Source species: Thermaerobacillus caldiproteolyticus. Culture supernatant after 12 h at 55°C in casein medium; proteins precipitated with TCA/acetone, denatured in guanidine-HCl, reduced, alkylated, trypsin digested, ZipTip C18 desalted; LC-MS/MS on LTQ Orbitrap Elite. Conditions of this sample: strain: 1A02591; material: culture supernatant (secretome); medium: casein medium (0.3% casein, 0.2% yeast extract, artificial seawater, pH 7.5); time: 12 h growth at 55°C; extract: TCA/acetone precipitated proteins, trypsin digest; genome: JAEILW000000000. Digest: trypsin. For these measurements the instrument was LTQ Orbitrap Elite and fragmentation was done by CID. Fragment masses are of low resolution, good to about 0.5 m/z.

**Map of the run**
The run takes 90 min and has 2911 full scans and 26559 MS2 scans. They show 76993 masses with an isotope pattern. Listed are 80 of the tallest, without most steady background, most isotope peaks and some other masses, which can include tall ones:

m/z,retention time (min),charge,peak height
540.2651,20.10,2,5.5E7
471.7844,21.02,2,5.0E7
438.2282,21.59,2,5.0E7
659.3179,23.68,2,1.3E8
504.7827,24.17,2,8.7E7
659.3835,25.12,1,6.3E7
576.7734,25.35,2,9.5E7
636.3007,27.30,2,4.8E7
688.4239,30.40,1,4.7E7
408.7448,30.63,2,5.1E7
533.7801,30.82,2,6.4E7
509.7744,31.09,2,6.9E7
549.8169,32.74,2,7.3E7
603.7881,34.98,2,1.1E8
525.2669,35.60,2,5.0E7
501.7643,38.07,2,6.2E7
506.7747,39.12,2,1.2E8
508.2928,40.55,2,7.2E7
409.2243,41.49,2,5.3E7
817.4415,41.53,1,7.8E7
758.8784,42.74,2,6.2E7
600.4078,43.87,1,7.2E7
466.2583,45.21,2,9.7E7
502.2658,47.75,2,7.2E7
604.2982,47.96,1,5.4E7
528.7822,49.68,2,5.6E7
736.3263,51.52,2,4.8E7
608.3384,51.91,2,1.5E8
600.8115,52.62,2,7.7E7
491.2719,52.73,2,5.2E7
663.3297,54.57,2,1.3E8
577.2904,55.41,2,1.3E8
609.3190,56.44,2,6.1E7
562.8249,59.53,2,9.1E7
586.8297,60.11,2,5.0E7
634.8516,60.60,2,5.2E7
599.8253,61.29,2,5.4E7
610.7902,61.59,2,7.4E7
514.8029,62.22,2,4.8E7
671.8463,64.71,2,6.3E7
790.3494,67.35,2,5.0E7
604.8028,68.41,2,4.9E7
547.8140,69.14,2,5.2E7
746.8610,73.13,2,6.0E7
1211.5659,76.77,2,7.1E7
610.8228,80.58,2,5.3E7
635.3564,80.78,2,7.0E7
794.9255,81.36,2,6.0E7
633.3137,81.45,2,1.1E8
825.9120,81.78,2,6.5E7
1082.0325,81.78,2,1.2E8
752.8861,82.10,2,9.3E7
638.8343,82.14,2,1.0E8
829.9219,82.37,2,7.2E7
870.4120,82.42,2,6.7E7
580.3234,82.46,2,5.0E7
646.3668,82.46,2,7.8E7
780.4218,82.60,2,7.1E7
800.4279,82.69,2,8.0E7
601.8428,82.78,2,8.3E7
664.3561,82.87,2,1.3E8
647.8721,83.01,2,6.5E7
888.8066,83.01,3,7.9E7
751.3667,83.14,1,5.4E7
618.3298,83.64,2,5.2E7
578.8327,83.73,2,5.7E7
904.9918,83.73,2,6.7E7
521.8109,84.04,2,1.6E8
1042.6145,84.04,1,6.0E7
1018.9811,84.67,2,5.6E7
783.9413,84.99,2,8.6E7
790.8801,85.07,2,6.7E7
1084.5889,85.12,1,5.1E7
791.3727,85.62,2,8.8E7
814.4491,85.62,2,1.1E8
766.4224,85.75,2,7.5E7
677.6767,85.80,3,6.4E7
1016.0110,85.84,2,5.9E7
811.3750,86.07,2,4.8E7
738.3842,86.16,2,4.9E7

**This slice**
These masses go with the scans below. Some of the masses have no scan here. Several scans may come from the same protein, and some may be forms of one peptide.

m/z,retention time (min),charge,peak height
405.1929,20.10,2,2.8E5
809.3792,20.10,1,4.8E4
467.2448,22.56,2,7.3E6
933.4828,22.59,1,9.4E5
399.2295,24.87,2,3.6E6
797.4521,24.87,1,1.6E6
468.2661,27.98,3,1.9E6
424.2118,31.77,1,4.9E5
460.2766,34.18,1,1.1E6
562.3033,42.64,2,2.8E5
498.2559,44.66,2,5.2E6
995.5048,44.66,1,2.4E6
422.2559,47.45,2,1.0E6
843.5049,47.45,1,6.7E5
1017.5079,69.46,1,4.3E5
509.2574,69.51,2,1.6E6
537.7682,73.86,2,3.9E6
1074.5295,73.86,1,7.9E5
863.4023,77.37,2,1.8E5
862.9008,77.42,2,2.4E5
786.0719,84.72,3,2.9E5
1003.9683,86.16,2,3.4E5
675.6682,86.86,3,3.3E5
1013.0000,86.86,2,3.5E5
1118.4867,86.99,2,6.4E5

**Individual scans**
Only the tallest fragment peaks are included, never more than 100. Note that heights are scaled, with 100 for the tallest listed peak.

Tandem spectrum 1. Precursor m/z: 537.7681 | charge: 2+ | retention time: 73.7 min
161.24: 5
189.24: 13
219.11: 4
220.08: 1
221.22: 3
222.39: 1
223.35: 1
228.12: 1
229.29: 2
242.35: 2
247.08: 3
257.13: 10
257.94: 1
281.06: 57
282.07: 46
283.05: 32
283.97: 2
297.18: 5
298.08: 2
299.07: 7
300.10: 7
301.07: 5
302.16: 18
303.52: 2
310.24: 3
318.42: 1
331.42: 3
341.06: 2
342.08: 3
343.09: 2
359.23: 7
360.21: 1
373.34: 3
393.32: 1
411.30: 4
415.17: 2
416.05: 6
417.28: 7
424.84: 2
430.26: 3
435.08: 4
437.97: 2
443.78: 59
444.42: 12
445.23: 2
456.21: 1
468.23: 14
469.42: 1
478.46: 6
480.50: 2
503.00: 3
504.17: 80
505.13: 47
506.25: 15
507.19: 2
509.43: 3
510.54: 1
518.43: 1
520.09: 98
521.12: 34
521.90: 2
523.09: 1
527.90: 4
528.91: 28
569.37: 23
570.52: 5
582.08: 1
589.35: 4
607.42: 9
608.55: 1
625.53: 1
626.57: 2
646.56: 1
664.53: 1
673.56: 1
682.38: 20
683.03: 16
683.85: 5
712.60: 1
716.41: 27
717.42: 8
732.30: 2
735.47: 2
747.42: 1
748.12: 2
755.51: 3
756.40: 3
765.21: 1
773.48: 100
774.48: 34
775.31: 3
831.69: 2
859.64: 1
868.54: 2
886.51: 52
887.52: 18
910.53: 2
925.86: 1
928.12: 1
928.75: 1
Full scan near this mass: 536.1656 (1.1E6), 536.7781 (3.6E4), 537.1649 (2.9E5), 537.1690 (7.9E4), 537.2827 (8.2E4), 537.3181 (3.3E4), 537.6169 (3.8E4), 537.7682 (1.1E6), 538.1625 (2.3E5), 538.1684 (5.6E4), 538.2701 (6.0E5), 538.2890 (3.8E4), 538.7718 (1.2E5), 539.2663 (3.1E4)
Likeliest peptide: GMLGFTGTYK
Match probability: 99%
Protein: Purine nucleoside phosphorylase DeoD-type (deoD, A0A7V9Z7B6, Thermaerobacillus caldiproteolyticus)
Annotation: 773.48 = y7 | 443.78 = y8++ | 886.51 = y8 | 774.48 = y7 13C | 528.91 = precursor-H2O++ | 716.41 = y6 | 569.37 = y5 | 887.52 = y8 13C | 302.16 = b3 | 468.23 = y4 | 189.24 = b2 | 607.42 = b6 | 717.42 = y6 13C | 359.23 = b4 | 570.52 = y5 13C | 161.24 = a2 | 411.30 = y3 | 589.35 = b6-H2O | 755.51 = y7-H2O | 310.24 = y2 | 509.43 = y9++ | 608.55 = b6 13C | 469.42 = y4 13C | 360.21 = b4 13C

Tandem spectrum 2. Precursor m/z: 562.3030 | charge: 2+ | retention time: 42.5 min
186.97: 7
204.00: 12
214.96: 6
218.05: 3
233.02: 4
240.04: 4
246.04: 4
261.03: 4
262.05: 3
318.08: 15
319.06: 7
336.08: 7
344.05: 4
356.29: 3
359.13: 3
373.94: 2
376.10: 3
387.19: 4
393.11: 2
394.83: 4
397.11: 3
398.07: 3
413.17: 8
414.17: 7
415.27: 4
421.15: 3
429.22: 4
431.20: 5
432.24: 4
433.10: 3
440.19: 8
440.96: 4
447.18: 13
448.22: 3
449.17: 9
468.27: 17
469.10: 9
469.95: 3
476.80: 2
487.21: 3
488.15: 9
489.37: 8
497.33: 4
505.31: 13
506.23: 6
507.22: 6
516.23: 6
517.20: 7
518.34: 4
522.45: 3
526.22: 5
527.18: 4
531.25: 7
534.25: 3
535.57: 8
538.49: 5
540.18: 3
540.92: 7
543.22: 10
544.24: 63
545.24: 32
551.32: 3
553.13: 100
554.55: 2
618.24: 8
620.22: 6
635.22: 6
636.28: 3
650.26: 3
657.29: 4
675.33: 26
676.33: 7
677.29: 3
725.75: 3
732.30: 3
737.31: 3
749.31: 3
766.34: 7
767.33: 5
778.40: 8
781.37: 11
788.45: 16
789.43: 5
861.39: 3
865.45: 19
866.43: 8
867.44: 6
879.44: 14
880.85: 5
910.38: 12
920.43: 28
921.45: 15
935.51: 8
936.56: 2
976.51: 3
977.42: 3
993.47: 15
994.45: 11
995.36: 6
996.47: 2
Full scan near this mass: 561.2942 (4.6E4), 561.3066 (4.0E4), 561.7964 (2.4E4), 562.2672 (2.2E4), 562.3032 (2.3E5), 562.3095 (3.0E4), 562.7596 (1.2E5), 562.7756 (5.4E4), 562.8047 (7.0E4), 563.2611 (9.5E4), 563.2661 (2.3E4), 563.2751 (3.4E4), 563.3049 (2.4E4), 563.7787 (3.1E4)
Likeliest peptide: STFIIDKDGK
Match probability: 99%
Protein: thioredoxin-dependent peroxiredoxin (HNR31_003361, A0A7V9Z9F8, Thermaerobacillus caldiproteolyticus)
Annotation: 553.13 = precursor-H2O++ | 544.24 = b5-H2O | 920.43 = b8 | 675.33 = y6 | 468.27 = y8++ | 788.45 = y7 | 318.08 = b3-H2O | 921.45 = b8 13C | 447.18 = y4 | 204.00 = y2 | 449.17 = b4 | 935.51 = y8 | 676.33 = y6 13C | 336.08 = b3 | 431.20 = b4-H2O | 789.43 = y7 13C | 429.22 = y4-H2O | 657.29 = y6-H2O | 421.15 = a4 | 448.22 = y4 13C | 977.42 = b9 | 936.56 = y8 13C

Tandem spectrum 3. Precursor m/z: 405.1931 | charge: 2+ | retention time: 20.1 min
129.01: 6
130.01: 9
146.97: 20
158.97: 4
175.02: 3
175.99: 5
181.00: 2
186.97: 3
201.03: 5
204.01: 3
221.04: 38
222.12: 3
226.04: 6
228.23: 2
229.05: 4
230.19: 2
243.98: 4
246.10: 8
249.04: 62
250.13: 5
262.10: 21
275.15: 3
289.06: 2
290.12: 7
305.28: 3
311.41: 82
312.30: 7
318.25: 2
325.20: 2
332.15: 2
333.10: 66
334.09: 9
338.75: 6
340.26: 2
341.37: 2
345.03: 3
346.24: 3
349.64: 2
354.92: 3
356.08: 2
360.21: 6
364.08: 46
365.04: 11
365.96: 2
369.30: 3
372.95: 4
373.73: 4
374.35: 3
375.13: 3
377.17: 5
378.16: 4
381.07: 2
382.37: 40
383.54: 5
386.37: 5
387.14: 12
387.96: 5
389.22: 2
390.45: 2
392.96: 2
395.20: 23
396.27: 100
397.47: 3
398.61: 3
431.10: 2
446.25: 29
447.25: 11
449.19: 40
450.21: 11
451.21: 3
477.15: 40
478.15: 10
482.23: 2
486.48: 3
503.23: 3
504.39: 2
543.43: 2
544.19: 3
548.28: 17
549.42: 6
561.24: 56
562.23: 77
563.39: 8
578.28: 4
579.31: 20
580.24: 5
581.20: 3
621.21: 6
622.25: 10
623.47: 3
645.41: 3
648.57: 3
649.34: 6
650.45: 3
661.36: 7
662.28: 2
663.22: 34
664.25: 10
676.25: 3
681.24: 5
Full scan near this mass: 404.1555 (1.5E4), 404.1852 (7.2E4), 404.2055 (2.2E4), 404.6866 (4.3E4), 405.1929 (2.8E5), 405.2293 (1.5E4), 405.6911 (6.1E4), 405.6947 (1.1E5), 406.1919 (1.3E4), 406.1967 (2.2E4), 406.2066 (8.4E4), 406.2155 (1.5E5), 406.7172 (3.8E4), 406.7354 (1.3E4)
Likeliest peptide: [Gln->pyro-Glu]-QHDIADK
Match probability: 99%
Protein: Purine nucleoside phosphorylase DeoD-type (deoD, A0A7V9Z7B6, Thermaerobacillus caldiproteolyticus)
Annotation: 396.27 = precursor-H2O++ | 333.10 = y3 | 249.04 = b2 | 561.24 = y5 | 364.08 = b3 | 477.15 = b4 | 221.04 = a2 | 663.22 = b6 | 446.25 = y4 | 262.10 = y2 | 146.97 = y1 | 548.28 = b5 | 365.04 = b3 13C | 447.25 = y4 13C | 478.15 = b4 13C | 664.25 = b6 13C | 130.01 = y1-NH3 | 129.01 = y1-H2O | 549.42 = b5 13C | 681.24 = y6-NH3 | 544.19 = y5-NH3

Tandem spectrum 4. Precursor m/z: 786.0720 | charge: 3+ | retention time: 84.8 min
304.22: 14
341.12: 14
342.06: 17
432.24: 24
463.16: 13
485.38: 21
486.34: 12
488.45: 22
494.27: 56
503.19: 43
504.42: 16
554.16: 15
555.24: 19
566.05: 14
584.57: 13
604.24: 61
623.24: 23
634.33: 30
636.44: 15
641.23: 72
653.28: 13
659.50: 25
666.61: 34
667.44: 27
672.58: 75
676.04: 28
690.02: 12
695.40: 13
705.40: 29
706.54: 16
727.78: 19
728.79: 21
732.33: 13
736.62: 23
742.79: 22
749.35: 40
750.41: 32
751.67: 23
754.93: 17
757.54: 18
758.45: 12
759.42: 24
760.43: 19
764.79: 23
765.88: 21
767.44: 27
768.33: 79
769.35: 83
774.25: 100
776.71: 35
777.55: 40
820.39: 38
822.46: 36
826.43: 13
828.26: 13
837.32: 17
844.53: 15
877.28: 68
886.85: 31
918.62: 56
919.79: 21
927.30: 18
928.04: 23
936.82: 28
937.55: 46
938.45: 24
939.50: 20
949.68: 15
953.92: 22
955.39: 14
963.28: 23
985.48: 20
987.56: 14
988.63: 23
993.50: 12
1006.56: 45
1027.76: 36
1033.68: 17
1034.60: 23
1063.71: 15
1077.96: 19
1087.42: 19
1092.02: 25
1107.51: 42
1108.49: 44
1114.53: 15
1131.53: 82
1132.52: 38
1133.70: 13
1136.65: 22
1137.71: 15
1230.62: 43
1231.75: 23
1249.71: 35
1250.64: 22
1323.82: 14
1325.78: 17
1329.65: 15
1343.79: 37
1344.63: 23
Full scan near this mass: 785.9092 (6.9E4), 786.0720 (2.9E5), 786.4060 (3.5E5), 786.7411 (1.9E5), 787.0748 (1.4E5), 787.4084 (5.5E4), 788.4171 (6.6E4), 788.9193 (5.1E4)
Likeliest peptide: ALSVLTVSDHILTGEDTTAQER
Match probability: 99%
Protein: Purine nucleoside phosphorylase DeoD-type (deoD, A0A7V9Z7B6, Thermaerobacillus caldiproteolyticus)
Annotation: 769.35 = b15++ | 877.28 = b17++ | 604.24 = y5 | 918.62 = b18-H2O++ | 1006.56 = y9 | 503.19 = y4 | 1107.51 = y10 | 820.39 = y7 | 1249.71 = b12 | 886.85 = y16++ | 705.40 = y6 | 676.04 = b13++ | 1092.02 = b21++ | 432.24 = y3 | 963.28 = b19++ | 1136.65 = b11 | 1250.64 = b12 13C | 706.54 = y6 13C | 1137.71 = b11 13C | 304.22 = y2 | 826.43 = b16++ | 993.50 = y18++

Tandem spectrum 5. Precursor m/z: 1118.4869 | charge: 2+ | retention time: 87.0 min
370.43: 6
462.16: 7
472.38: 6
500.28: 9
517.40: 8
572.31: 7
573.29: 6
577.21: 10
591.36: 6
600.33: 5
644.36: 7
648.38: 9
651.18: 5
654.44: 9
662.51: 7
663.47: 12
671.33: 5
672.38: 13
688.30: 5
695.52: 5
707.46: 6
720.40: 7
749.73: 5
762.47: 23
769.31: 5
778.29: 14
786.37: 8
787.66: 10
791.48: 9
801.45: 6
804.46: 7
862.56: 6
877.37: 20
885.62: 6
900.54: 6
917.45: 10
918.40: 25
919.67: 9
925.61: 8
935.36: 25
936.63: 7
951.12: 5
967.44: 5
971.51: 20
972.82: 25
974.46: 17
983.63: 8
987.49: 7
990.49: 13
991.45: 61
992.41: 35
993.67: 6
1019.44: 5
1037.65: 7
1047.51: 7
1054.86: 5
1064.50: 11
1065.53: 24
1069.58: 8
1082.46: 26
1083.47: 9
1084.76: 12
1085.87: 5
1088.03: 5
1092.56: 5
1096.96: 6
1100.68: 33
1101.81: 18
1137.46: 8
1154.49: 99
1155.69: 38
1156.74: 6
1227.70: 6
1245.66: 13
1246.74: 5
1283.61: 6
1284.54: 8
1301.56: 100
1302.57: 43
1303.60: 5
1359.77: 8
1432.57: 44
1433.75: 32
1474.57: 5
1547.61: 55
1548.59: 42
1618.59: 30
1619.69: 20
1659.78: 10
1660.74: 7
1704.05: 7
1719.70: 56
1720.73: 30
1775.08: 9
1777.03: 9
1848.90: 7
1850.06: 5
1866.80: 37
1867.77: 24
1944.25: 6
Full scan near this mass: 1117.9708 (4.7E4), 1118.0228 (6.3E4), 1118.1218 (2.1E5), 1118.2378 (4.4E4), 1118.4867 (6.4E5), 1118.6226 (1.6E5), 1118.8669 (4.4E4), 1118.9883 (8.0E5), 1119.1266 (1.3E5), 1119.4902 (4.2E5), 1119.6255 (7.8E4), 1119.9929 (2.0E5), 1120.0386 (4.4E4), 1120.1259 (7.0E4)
Likeliest peptide: VGNVFTADMFYNDNADWEK
Match probability: 99%
Protein: Purine nucleoside phosphorylase DeoD-type (deoD, A0A7V9Z7B6, Thermaerobacillus caldiproteolyticus)
Annotation: 1301.56 = y10 | 1154.49 = y9 | 991.45 = y8 | 1719.70 = y14 | 1547.61 = y12 | 1432.57 = y11 | 1302.57 = y10 13C | 1548.59 = y12 13C | 1866.80 = y15 | 992.41 = y8 13C | 1433.75 = y11 13C | 1618.59 = y13 | 1720.73 = y14 13C | 1082.46 = b10 | 918.40 = b9-NH3 | 935.36 = b9 | 1065.53 = b10-NH3 | 1867.77 = y15 13C | 762.47 = y6 | 877.37 = y7 | 1619.69 = y13 13C | 974.46 = y8-NH3 or y16-H2O++ | 1245.66 = b11 | 672.38 = b7-NH3 | 1064.50 = b10-H2O | 577.21 = y4 | 917.45 = b9-H2O | 1659.78 = b15 | 500.28 = b5-NH3 | 648.38 = y5 | 1083.47 = b10 13C | 1284.54 = y10-NH3 | 786.37 = b8-H2O | 983.63 = y16++ | 1137.46 = y9-NH3 | 517.40 = b5 | 462.16 = y3 | 1848.90 = y15-H2O | 804.46 = b8 | 1660.74 = b15 13C | 1227.70 = b11-H2O | 1283.61 = y10-H2O | 1850.06 = y15-H2O 13C | 1246.74 = b11 13C | 1474.57 = b13 | 651.18 = y10++ | 671.33 = b7-H2O | 600.33 = b6-H2O

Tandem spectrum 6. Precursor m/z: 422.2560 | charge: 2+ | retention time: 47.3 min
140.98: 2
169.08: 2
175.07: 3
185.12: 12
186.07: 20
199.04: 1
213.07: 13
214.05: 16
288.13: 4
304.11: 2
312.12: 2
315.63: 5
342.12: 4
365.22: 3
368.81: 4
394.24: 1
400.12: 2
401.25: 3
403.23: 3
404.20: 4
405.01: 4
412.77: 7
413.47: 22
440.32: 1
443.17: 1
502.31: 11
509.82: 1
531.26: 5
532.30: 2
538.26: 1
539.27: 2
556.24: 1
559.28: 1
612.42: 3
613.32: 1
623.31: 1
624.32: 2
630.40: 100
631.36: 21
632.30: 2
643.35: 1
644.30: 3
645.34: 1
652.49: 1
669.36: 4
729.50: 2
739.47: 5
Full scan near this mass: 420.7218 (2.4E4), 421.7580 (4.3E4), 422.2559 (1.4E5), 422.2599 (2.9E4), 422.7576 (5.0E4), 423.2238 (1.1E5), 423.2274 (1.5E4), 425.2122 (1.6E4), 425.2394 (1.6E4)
Likeliest peptide: NVQTLIR
Match probability: 99%
Protein: Purine nucleoside phosphorylase DeoD-type (deoD, A0A7V9Z7B6, Thermaerobacillus caldiproteolyticus)
Annotation: 630.40 = y5 | 413.47 = precursor-H2O++ | 631.36 = y5 13C | 186.07 = a2 | 214.05 = b2 | 502.31 = y4 | 315.63 = y5++ | 342.12 = b3 | 288.13 = y2 | 669.36 = b6 | 365.22 = y6++ | 175.07 = y1 | 612.42 = y5-H2O | 401.25 = y3 | 539.27 = b5-NH3 | 729.50 = y6 | 443.17 = b4 | 556.24 = b5

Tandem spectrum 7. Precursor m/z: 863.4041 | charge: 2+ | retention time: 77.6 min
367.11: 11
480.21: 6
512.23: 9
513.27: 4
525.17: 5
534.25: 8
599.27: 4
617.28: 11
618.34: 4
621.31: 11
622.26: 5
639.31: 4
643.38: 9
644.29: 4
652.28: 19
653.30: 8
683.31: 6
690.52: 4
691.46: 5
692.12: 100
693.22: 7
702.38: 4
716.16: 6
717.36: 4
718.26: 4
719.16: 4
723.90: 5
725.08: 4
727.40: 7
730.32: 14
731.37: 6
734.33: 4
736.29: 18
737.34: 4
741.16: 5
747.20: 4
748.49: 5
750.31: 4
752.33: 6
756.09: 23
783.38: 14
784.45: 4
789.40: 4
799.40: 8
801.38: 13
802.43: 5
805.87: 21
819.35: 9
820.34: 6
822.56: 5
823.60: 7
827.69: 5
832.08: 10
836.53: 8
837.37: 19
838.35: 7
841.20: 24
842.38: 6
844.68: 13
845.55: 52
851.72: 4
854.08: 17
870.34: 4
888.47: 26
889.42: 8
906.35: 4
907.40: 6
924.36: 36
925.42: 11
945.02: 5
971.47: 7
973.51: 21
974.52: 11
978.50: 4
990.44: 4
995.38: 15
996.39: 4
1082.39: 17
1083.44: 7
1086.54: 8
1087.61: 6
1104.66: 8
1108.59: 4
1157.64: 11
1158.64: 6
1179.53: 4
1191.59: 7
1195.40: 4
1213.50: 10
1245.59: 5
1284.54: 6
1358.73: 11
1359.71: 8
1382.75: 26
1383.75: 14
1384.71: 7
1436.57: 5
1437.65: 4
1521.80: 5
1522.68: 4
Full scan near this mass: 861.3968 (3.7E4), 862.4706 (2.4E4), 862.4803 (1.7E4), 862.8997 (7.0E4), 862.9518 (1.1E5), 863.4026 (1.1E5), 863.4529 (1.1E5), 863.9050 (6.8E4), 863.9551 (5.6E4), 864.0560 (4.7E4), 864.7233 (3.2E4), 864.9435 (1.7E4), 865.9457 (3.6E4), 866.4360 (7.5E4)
Likeliest peptide: DVILAMSASTDSNMNR at M+1
Match probability: 99%
Protein: Purine nucleoside phosphorylase DeoD-type (deoD, A0A7V9Z7B6, Thermaerobacillus caldiproteolyticus)
Annotation: 924.36 = y8 | 888.47 = b9 | 756.09 = y14++ | 805.87 = y15++ | 837.37 = y7 | 736.29 = y6 | 1082.39 = y10 | 854.08 = precursor-H2O++ | 995.38 = y9 | 730.32 = b7 | 783.38 = b8-H2O | 801.38 = b8 | 925.42 = y8 13C | 621.31 = y5 | 1213.50 = y11 | 819.35 = y7-H2O | 643.38 = b6 | 512.23 = b5 | 889.42 = b9 13C | 1086.54 = b11-H2O | 534.25 = y4 | 971.47 = b10-H2O | 838.35 = y7 13C | 1191.59 = b12 | 1083.44 = y10 13C | 907.40 = y8-NH3 | 731.37 = b7 13C | 1087.61 = b11-H2O 13C | 1284.54 = y12 | 622.26 = y5 13C | 802.43 = b8 13C | 1436.57 = b14 | 718.26 = y6-H2O | 737.34 = y6 13C | 996.39 = y9 13C | 702.38 = a7 | 784.45 = b8-H2O 13C | 870.34 = b9-H2O | 1437.65 = b14 13C | 644.29 = b6 13C | 513.27 = b5 13C | 906.35 = y8-H2O | 1195.40 = y11-H2O

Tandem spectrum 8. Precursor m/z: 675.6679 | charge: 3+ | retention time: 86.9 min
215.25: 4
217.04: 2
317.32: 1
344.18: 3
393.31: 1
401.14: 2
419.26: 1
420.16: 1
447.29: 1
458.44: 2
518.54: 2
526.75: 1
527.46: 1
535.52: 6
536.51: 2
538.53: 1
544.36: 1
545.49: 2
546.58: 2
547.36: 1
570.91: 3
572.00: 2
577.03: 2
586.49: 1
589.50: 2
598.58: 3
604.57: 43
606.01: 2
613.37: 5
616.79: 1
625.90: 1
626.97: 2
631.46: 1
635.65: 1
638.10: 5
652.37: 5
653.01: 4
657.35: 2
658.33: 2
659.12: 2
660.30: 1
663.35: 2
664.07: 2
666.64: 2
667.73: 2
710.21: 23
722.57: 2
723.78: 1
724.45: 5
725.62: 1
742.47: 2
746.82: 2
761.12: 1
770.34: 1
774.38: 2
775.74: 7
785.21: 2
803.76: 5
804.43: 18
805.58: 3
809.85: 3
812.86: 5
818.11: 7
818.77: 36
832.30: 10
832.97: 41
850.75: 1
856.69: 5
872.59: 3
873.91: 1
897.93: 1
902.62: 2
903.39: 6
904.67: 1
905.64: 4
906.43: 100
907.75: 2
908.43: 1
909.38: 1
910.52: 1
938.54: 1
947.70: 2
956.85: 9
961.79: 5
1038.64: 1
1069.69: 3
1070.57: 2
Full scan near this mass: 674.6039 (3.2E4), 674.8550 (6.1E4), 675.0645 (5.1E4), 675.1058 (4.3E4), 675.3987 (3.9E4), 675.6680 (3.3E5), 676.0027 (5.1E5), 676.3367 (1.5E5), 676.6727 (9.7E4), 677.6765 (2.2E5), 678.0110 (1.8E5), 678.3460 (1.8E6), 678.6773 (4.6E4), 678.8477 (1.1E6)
Likeliest peptide: LTFGGMDYAPTAHFDLLR
Match probability: 99%
Protein: Purine nucleoside phosphorylase DeoD-type (deoD, A0A7V9Z7B6, Thermaerobacillus caldiproteolyticus)
Annotation: 604.57 = y16+++ or b12-H2O++ | 710.21 = y12++ | 832.30 = y15++ | 956.85 = y17++ | 535.52 = y9++ | 652.37 = y11++ | 812.86 = b15++ | 613.37 = b12++ | 215.25 = b2 | 570.91 = y10++ | 344.18 = b3-H2O | 1069.69 = y9 | 663.35 = y5 | 1070.57 = y9 13C

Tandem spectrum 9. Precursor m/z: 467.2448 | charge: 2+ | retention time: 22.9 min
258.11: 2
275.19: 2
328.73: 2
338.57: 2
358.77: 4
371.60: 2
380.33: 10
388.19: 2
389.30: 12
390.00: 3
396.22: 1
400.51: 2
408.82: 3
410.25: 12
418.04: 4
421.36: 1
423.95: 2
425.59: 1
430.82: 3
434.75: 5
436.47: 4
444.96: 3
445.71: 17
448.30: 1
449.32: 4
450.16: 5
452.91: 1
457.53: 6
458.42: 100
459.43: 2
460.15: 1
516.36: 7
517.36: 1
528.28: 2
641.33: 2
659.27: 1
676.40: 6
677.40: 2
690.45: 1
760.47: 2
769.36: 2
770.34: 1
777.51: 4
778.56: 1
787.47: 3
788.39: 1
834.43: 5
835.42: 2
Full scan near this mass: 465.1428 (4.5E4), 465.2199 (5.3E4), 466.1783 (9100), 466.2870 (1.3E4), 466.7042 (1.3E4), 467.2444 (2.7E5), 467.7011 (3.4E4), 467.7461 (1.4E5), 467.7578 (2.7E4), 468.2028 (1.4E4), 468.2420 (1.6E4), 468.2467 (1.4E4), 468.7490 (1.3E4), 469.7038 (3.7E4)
Likeliest peptide: VGTC[Carbamidomethyl]GAIQK
Match probability: 99%
Protein: Purine nucleoside phosphorylase DeoD-type (deoD, A0A7V9Z7B6, Thermaerobacillus caldiproteolyticus)
Annotation: 458.42 = precursor-H2O++ | 389.30 = y7++ | 380.33 = y7-H2O++ | 516.36 = y5 | 676.40 = y6 | 834.43 = y8 | 777.51 = y7 | 787.47 = b8 | 835.42 = y8 13C | 677.40 = y6 13C | 788.39 = b8 13C | 778.56 = y7 13C | 517.36 = y5 13C

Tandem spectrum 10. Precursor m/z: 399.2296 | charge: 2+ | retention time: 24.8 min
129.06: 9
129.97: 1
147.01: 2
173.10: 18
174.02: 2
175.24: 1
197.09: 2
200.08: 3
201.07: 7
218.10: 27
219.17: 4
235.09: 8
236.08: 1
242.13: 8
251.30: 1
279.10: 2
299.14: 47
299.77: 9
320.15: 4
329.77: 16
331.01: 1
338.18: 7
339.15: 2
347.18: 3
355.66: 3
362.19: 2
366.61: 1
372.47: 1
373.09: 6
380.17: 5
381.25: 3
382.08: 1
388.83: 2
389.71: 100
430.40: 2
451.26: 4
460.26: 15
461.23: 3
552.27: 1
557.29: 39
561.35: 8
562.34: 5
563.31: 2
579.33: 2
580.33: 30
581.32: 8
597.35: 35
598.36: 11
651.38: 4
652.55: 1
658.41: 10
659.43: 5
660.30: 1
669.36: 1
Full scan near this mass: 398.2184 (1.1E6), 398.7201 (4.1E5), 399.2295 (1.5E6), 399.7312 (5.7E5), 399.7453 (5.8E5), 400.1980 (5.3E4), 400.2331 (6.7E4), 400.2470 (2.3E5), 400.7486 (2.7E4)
Likeliest peptide: SIHIEAK
Match probability: 99%
Protein: Purine nucleoside phosphorylase DeoD-type (deoD, A0A7V9Z7B6, Thermaerobacillus caldiproteolyticus)
Annotation: 299.14 = y5++ | 597.35 = y5 | 580.33 = b5 | 218.10 = y2 | 173.10 = a2 | 460.26 = y4 | 598.36 = y5 13C | 129.06 = y1-H2O | 581.32 = b5 13C | 338.18 = b3 | 451.26 = b4 | 320.15 = b3-H2O | 651.38 = b6 | 347.18 = y3 | 461.23 = y4 13C | 200.08 = y2-H2O | 355.66 = y6++ | 652.55 = b6 13C

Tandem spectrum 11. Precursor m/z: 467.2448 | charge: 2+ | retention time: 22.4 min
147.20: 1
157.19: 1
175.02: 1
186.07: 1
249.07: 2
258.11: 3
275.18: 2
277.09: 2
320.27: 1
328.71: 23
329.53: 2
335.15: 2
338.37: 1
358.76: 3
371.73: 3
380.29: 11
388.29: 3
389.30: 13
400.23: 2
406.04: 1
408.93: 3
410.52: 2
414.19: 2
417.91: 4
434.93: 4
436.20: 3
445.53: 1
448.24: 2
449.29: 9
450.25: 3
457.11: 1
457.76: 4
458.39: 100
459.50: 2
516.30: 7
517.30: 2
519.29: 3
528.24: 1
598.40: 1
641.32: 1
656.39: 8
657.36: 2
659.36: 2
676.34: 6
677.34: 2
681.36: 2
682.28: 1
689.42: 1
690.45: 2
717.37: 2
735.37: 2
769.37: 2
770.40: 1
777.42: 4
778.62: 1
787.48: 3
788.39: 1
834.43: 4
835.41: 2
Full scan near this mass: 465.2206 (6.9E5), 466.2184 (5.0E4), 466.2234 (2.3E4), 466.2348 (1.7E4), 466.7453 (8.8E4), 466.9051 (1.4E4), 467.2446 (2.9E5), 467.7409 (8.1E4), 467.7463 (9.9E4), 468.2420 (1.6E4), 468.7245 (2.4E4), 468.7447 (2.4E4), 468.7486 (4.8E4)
Same precursor as scan 9. Recurring here: scan 9's b8, y5, y6, y7, y7++ and y8.
Likeliest peptide: VGTC[Carbamidomethyl]GAIQK
Match probability: 99%
Protein: Purine nucleoside phosphorylase DeoD-type (deoD, A0A7V9Z7B6, Thermaerobacillus caldiproteolyticus)
Annotation: 458.39 = precursor-H2O++ | 389.30 = y7++ | 380.29 = y7-H2O++ | 516.30 = y5 | 676.34 = y6 | 417.91 = y8++ | 777.42 = y7 | 834.43 = y8 | 787.48 = b8 | 388.29 = y3 | 769.37 = b8-H2O | 517.30 = y5 13C | 275.18 = y2 | 677.34 = y6 13C | 835.41 = y8 13C | 788.39 = b8 13C

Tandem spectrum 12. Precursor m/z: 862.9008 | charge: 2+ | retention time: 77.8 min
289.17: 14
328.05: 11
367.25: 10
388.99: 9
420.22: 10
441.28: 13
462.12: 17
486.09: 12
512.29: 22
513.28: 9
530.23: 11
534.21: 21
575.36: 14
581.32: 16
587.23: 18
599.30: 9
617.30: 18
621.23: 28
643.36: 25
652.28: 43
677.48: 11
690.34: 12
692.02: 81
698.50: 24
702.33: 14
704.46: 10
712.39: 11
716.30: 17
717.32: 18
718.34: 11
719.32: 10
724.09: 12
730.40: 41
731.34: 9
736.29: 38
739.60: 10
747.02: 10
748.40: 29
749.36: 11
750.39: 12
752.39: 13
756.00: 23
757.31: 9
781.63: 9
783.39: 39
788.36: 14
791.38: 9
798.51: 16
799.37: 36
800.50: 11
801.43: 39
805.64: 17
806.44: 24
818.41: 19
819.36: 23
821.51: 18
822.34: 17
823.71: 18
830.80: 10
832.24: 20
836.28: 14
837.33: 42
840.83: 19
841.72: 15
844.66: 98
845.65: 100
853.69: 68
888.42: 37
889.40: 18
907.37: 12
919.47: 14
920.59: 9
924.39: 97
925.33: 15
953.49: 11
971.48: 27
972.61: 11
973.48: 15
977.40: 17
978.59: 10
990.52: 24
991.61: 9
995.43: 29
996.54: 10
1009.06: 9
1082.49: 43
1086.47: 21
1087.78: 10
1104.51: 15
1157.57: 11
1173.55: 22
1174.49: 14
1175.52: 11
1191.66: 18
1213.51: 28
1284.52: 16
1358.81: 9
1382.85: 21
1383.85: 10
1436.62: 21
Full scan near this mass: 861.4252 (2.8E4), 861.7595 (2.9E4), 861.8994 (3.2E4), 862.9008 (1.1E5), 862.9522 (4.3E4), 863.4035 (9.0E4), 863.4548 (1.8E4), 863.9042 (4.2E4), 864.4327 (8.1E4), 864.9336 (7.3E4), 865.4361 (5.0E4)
Likeliest peptide: DVILAMSASTDSNMNR
Match probability: 99%
Protein: Purine nucleoside phosphorylase DeoD-type (deoD, A0A7V9Z7B6, Thermaerobacillus caldiproteolyticus)
Annotation: 924.39 = y8 | 853.69 = precursor-H2O++ | 1082.49 = y10 | 837.33 = y7 | 730.40 = b7 | 801.43 = b8 | 783.39 = b8-H2O | 736.29 = y6 | 888.42 = b9 | 995.43 = y9 | 621.23 = y5 | 1213.51 = y11 | 971.48 = b10-H2O | 643.36 = b6 | 756.00 = y14++ | 819.36 = y7-H2O | 512.29 = b5 | 1173.55 = b12-H2O | 1436.62 = b14 | 534.21 = y4 | 1191.66 = b12 | 889.40 = b9 13C | 977.40 = y9-H2O | 805.64 = y15++ | 1284.52 = y12 | 1104.51 = b11 | 925.33 = y8 13C | 702.33 = a7 | 1174.49 = b12-H2O 13C | 289.17 = y2 | 441.28 = b4 | 907.37 = y8-NH3 | 328.05 = b3 | 712.39 = b7-H2O | 972.61 = b10-H2O 13C | 978.59 = y9-H2O 13C | 420.22 = y3 | 996.54 = y9 13C | 731.34 = b7 13C | 513.28 = b5 13C

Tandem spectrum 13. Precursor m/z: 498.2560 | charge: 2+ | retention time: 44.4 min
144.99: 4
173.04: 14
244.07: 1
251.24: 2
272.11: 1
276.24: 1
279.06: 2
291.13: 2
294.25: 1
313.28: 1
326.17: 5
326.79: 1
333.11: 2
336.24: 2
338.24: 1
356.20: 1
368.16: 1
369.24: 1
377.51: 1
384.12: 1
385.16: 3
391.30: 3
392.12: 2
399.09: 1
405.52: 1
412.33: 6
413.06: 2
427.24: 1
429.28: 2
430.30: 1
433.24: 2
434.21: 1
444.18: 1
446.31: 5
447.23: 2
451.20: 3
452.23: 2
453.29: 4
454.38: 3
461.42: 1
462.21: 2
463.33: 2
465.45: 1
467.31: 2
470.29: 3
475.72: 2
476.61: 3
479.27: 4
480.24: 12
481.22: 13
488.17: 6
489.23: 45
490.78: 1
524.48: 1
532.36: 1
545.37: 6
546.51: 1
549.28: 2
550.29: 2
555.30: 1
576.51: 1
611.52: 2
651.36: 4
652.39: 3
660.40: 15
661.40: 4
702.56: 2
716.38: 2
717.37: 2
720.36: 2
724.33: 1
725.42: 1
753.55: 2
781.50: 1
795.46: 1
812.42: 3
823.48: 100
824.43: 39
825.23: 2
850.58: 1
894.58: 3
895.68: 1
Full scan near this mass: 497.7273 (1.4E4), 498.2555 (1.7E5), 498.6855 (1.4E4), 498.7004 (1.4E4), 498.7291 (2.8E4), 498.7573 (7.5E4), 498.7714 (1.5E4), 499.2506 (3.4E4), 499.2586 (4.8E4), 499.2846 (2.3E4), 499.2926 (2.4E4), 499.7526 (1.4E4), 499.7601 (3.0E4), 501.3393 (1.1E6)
Likeliest peptide: TAYDVGIEK
Match probability: 99%
Protein: Purine nucleoside phosphorylase DeoD-type (deoD, A0A7V9Z7B6, Thermaerobacillus caldiproteolyticus)
Annotation: 823.48 = y7 | 489.23 = precursor-H2O++ | 824.43 = y7 13C | 660.40 = y6 | 173.04 = b2 | 412.33 = y7++ | 545.37 = y5 | 446.31 = y4 | 661.40 = y6 13C | 451.20 = b4 | 894.58 = y8 | 550.29 = b5 | 447.23 = y4 13C | 546.51 = y5 13C | 895.68 = y8 13C

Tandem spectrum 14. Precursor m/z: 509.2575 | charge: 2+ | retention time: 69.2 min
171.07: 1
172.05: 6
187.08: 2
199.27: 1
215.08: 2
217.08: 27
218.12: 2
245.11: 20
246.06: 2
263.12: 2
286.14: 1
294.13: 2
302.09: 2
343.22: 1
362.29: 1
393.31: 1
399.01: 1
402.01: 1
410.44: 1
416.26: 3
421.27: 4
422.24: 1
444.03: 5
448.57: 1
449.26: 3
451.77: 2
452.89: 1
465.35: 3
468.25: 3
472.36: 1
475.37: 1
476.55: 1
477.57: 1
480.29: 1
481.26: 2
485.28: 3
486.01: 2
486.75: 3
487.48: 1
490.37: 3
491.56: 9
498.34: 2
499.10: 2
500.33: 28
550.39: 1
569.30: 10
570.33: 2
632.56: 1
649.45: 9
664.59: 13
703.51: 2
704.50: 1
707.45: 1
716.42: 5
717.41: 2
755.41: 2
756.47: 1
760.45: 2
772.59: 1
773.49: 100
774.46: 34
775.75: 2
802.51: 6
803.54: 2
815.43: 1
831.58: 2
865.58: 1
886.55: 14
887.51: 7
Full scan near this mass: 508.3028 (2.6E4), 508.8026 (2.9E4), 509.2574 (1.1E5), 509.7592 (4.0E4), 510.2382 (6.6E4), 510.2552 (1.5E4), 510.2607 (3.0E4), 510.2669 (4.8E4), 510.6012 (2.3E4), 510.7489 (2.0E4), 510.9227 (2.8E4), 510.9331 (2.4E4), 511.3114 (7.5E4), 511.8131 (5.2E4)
Against scan 1, the neutral mass is about 57.02 Da lighter. Recurring here: that scan's y4, y5, y6, y7 and y8. Shifted by that mass: scan 1's b3 to 245.11 (b2 here), b4 to 302.09 (b3 here).
Likeliest peptide: MLGFTGTYK
Match probability: 99%
Protein: Purine nucleoside phosphorylase DeoD-type (deoD, A0A7V9Z7B6, Thermaerobacillus caldiproteolyticus)
Annotation: 773.49 = y7 | 774.46 = y7 13C | 500.33 = precursor-H2O++ | 217.08 = a2 | 245.11 = b2 | 886.55 = y8 | 569.30 = y5 | 887.51 = y8 13C | 716.42 = y6 | 421.27 = a4 | 468.25 = y4 | 449.26 = b4 | 302.09 = b3 | 570.33 = y5 13C | 717.41 = y6 13C

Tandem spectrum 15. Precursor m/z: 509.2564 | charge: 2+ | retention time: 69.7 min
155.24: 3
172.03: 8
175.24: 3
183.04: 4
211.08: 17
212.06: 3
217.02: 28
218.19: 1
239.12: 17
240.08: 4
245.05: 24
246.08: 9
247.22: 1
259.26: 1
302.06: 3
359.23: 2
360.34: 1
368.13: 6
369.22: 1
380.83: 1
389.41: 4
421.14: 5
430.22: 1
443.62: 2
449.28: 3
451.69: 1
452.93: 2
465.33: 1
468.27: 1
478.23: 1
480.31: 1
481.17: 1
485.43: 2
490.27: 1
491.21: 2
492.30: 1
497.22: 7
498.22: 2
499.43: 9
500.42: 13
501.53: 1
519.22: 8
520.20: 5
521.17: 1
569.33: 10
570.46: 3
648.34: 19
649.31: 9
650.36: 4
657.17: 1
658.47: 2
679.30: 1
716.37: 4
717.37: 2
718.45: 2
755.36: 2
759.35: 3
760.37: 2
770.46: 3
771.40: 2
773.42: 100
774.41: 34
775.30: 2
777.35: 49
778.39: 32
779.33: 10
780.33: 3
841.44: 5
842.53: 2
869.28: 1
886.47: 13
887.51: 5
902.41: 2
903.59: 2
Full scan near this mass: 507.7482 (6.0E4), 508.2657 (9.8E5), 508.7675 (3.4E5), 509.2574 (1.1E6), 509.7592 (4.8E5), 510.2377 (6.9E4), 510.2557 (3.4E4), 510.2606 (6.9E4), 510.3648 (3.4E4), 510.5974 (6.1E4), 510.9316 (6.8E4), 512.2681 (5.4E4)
The same precursor as scan 14. Recurring here: scan 14's b2, b3, b4, y5, y6, y7 and y8.
Likeliest peptide: MLGFTGTYK
Match probability: 98%
Protein: Purine nucleoside phosphorylase DeoD-type (deoD, A0A7V9Z7B6, Thermaerobacillus caldiproteolyticus)
Annotation: 773.42 = y7 | 774.41 = y7 13C | 217.02 = a2 | 245.05 = b2 | 886.47 = y8 | 500.42 = precursor-H2O++ | 569.33 = y5 | 887.51 = y8 13C | 716.37 = y6 | 449.28 = b4 | 570.46 = y5 13C | 302.06 = b3

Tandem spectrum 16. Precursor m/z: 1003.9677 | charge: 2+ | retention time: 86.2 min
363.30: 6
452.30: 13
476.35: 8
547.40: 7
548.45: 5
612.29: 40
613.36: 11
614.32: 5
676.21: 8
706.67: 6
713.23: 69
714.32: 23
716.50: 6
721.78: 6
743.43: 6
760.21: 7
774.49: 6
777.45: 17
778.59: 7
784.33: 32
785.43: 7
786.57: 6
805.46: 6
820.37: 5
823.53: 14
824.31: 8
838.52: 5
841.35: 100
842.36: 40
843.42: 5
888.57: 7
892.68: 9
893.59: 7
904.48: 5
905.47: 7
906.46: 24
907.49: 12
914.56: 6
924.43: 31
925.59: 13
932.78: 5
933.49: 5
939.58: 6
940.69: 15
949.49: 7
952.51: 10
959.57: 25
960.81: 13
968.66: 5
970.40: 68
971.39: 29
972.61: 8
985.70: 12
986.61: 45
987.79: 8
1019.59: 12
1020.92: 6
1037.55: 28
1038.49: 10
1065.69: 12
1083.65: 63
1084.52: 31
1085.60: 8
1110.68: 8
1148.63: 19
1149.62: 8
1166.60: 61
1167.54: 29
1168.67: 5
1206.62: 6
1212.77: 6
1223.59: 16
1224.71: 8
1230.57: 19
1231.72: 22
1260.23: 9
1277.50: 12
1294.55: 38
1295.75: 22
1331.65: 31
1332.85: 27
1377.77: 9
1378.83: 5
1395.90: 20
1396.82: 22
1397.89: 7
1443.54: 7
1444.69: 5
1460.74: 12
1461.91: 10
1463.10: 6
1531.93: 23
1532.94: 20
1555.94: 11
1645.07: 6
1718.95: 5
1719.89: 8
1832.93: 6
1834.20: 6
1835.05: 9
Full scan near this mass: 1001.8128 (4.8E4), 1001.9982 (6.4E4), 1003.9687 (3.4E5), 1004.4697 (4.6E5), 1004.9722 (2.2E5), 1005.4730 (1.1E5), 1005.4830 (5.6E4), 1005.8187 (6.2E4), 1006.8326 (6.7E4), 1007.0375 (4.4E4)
Likeliest peptide: AQYIAETFLEGATC[Carbamidomethyl]YNR
Match probability: 99%
Protein: Purine nucleoside phosphorylase DeoD-type (deoD, A0A7V9Z7B6, Thermaerobacillus caldiproteolyticus)
Annotation: 841.35 = y7 | 713.23 = y5 | 970.40 = y8 | 1083.65 = y9 | 1166.60 = b10 | 842.36 = y7 13C | 612.29 = y4 | 1294.55 = b12 | 784.33 = y6 | 1331.65 = y11 | 1084.52 = y9 13C | 924.43 = b8 | 971.39 = y8 13C | 1167.54 = b10 13C | 1037.55 = b9 | 959.57 = y16-H2O++ | 906.46 = b8-H2O | 714.32 = y5 13C | 1230.57 = y10 | 1148.63 = b10-H2O | 777.45 = b7 | 1223.59 = b11 | 452.30 = y3 | 925.59 = b8 13C | 1019.59 = b9-H2O | 1460.74 = y12 | 613.36 = y4 13C | 952.51 = y8-H2O | 1461.91 = y12 13C | 1038.49 = b9 13C | 1377.77 = b13-H2O | 476.35 = b4 | 676.21 = b6 | 1224.71 = b11 13C | 778.59 = b7 13C | 547.40 = b5 | 785.43 = y6 13C | 363.30 = b3 | 1206.62 = b11-NH3 | 1832.93 = b16 | 968.66 = y16++ | 1378.83 = b13-H2O 13C | 904.48 = y15++

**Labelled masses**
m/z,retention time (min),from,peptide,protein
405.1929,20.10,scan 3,[Gln->pyro-Glu]-QHDIADK,deoD
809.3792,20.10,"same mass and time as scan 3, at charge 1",[Gln->pyro-Glu]-QHDIADK,deoD
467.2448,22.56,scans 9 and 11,VGTC[Carbamidomethyl]GAIQK,deoD
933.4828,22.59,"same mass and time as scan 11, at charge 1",VGTC[Carbamidomethyl]GAIQK,deoD
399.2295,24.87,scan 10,SIHIEAK,deoD
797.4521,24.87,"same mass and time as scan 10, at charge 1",SIHIEAK,deoD
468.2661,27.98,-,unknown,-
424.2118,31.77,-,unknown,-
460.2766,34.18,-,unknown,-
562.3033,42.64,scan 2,STFIIDKDGK,thioredoxin-dependent peroxiredoxin (A0A7V9Z9F8)
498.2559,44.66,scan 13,TAYDVGIEK,deoD
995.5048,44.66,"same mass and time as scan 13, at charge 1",TAYDVGIEK,deoD
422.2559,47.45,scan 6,NVQTLIR,deoD
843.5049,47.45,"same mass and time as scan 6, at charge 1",NVQTLIR,deoD
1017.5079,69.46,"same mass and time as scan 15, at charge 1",MLGFTGTYK,deoD
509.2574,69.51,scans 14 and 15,MLGFTGTYK,deoD
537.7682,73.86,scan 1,GMLGFTGTYK,deoD
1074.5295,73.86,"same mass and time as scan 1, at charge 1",GMLGFTGTYK,deoD
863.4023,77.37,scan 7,DVILAMSASTDSNMNR at M+1,deoD
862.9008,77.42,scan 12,DVILAMSASTDSNMNR,deoD
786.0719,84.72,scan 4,ALSVLTVSDHILTGEDTTAQER,deoD
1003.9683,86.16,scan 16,AQYIAETFLEGATC[Carbamidomethyl]YNR,deoD
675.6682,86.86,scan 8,LTFGGMDYAPTAHFDLLR,deoD
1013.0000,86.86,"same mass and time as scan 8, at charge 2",LTFGGMDYAPTAHFDLLR,deoD
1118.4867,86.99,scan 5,VGNVFTADMFYNDNADWEK,deoD

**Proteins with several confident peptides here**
- Scans 1, 3, 4, 5, 6, 7, 8, 9, 10, 11, 12, 13, 14, 15 and 16: 12 peptides of Purine nucleoside phosphorylase DeoD-type (deoD, A0A7V9Z7B6, Thermaerobacillus caldiproteolyticus). These scans cover residues 2-15, 25-41, 44-53, 81-96, 102-144, 150-168 and 195-216 of its 234 residues.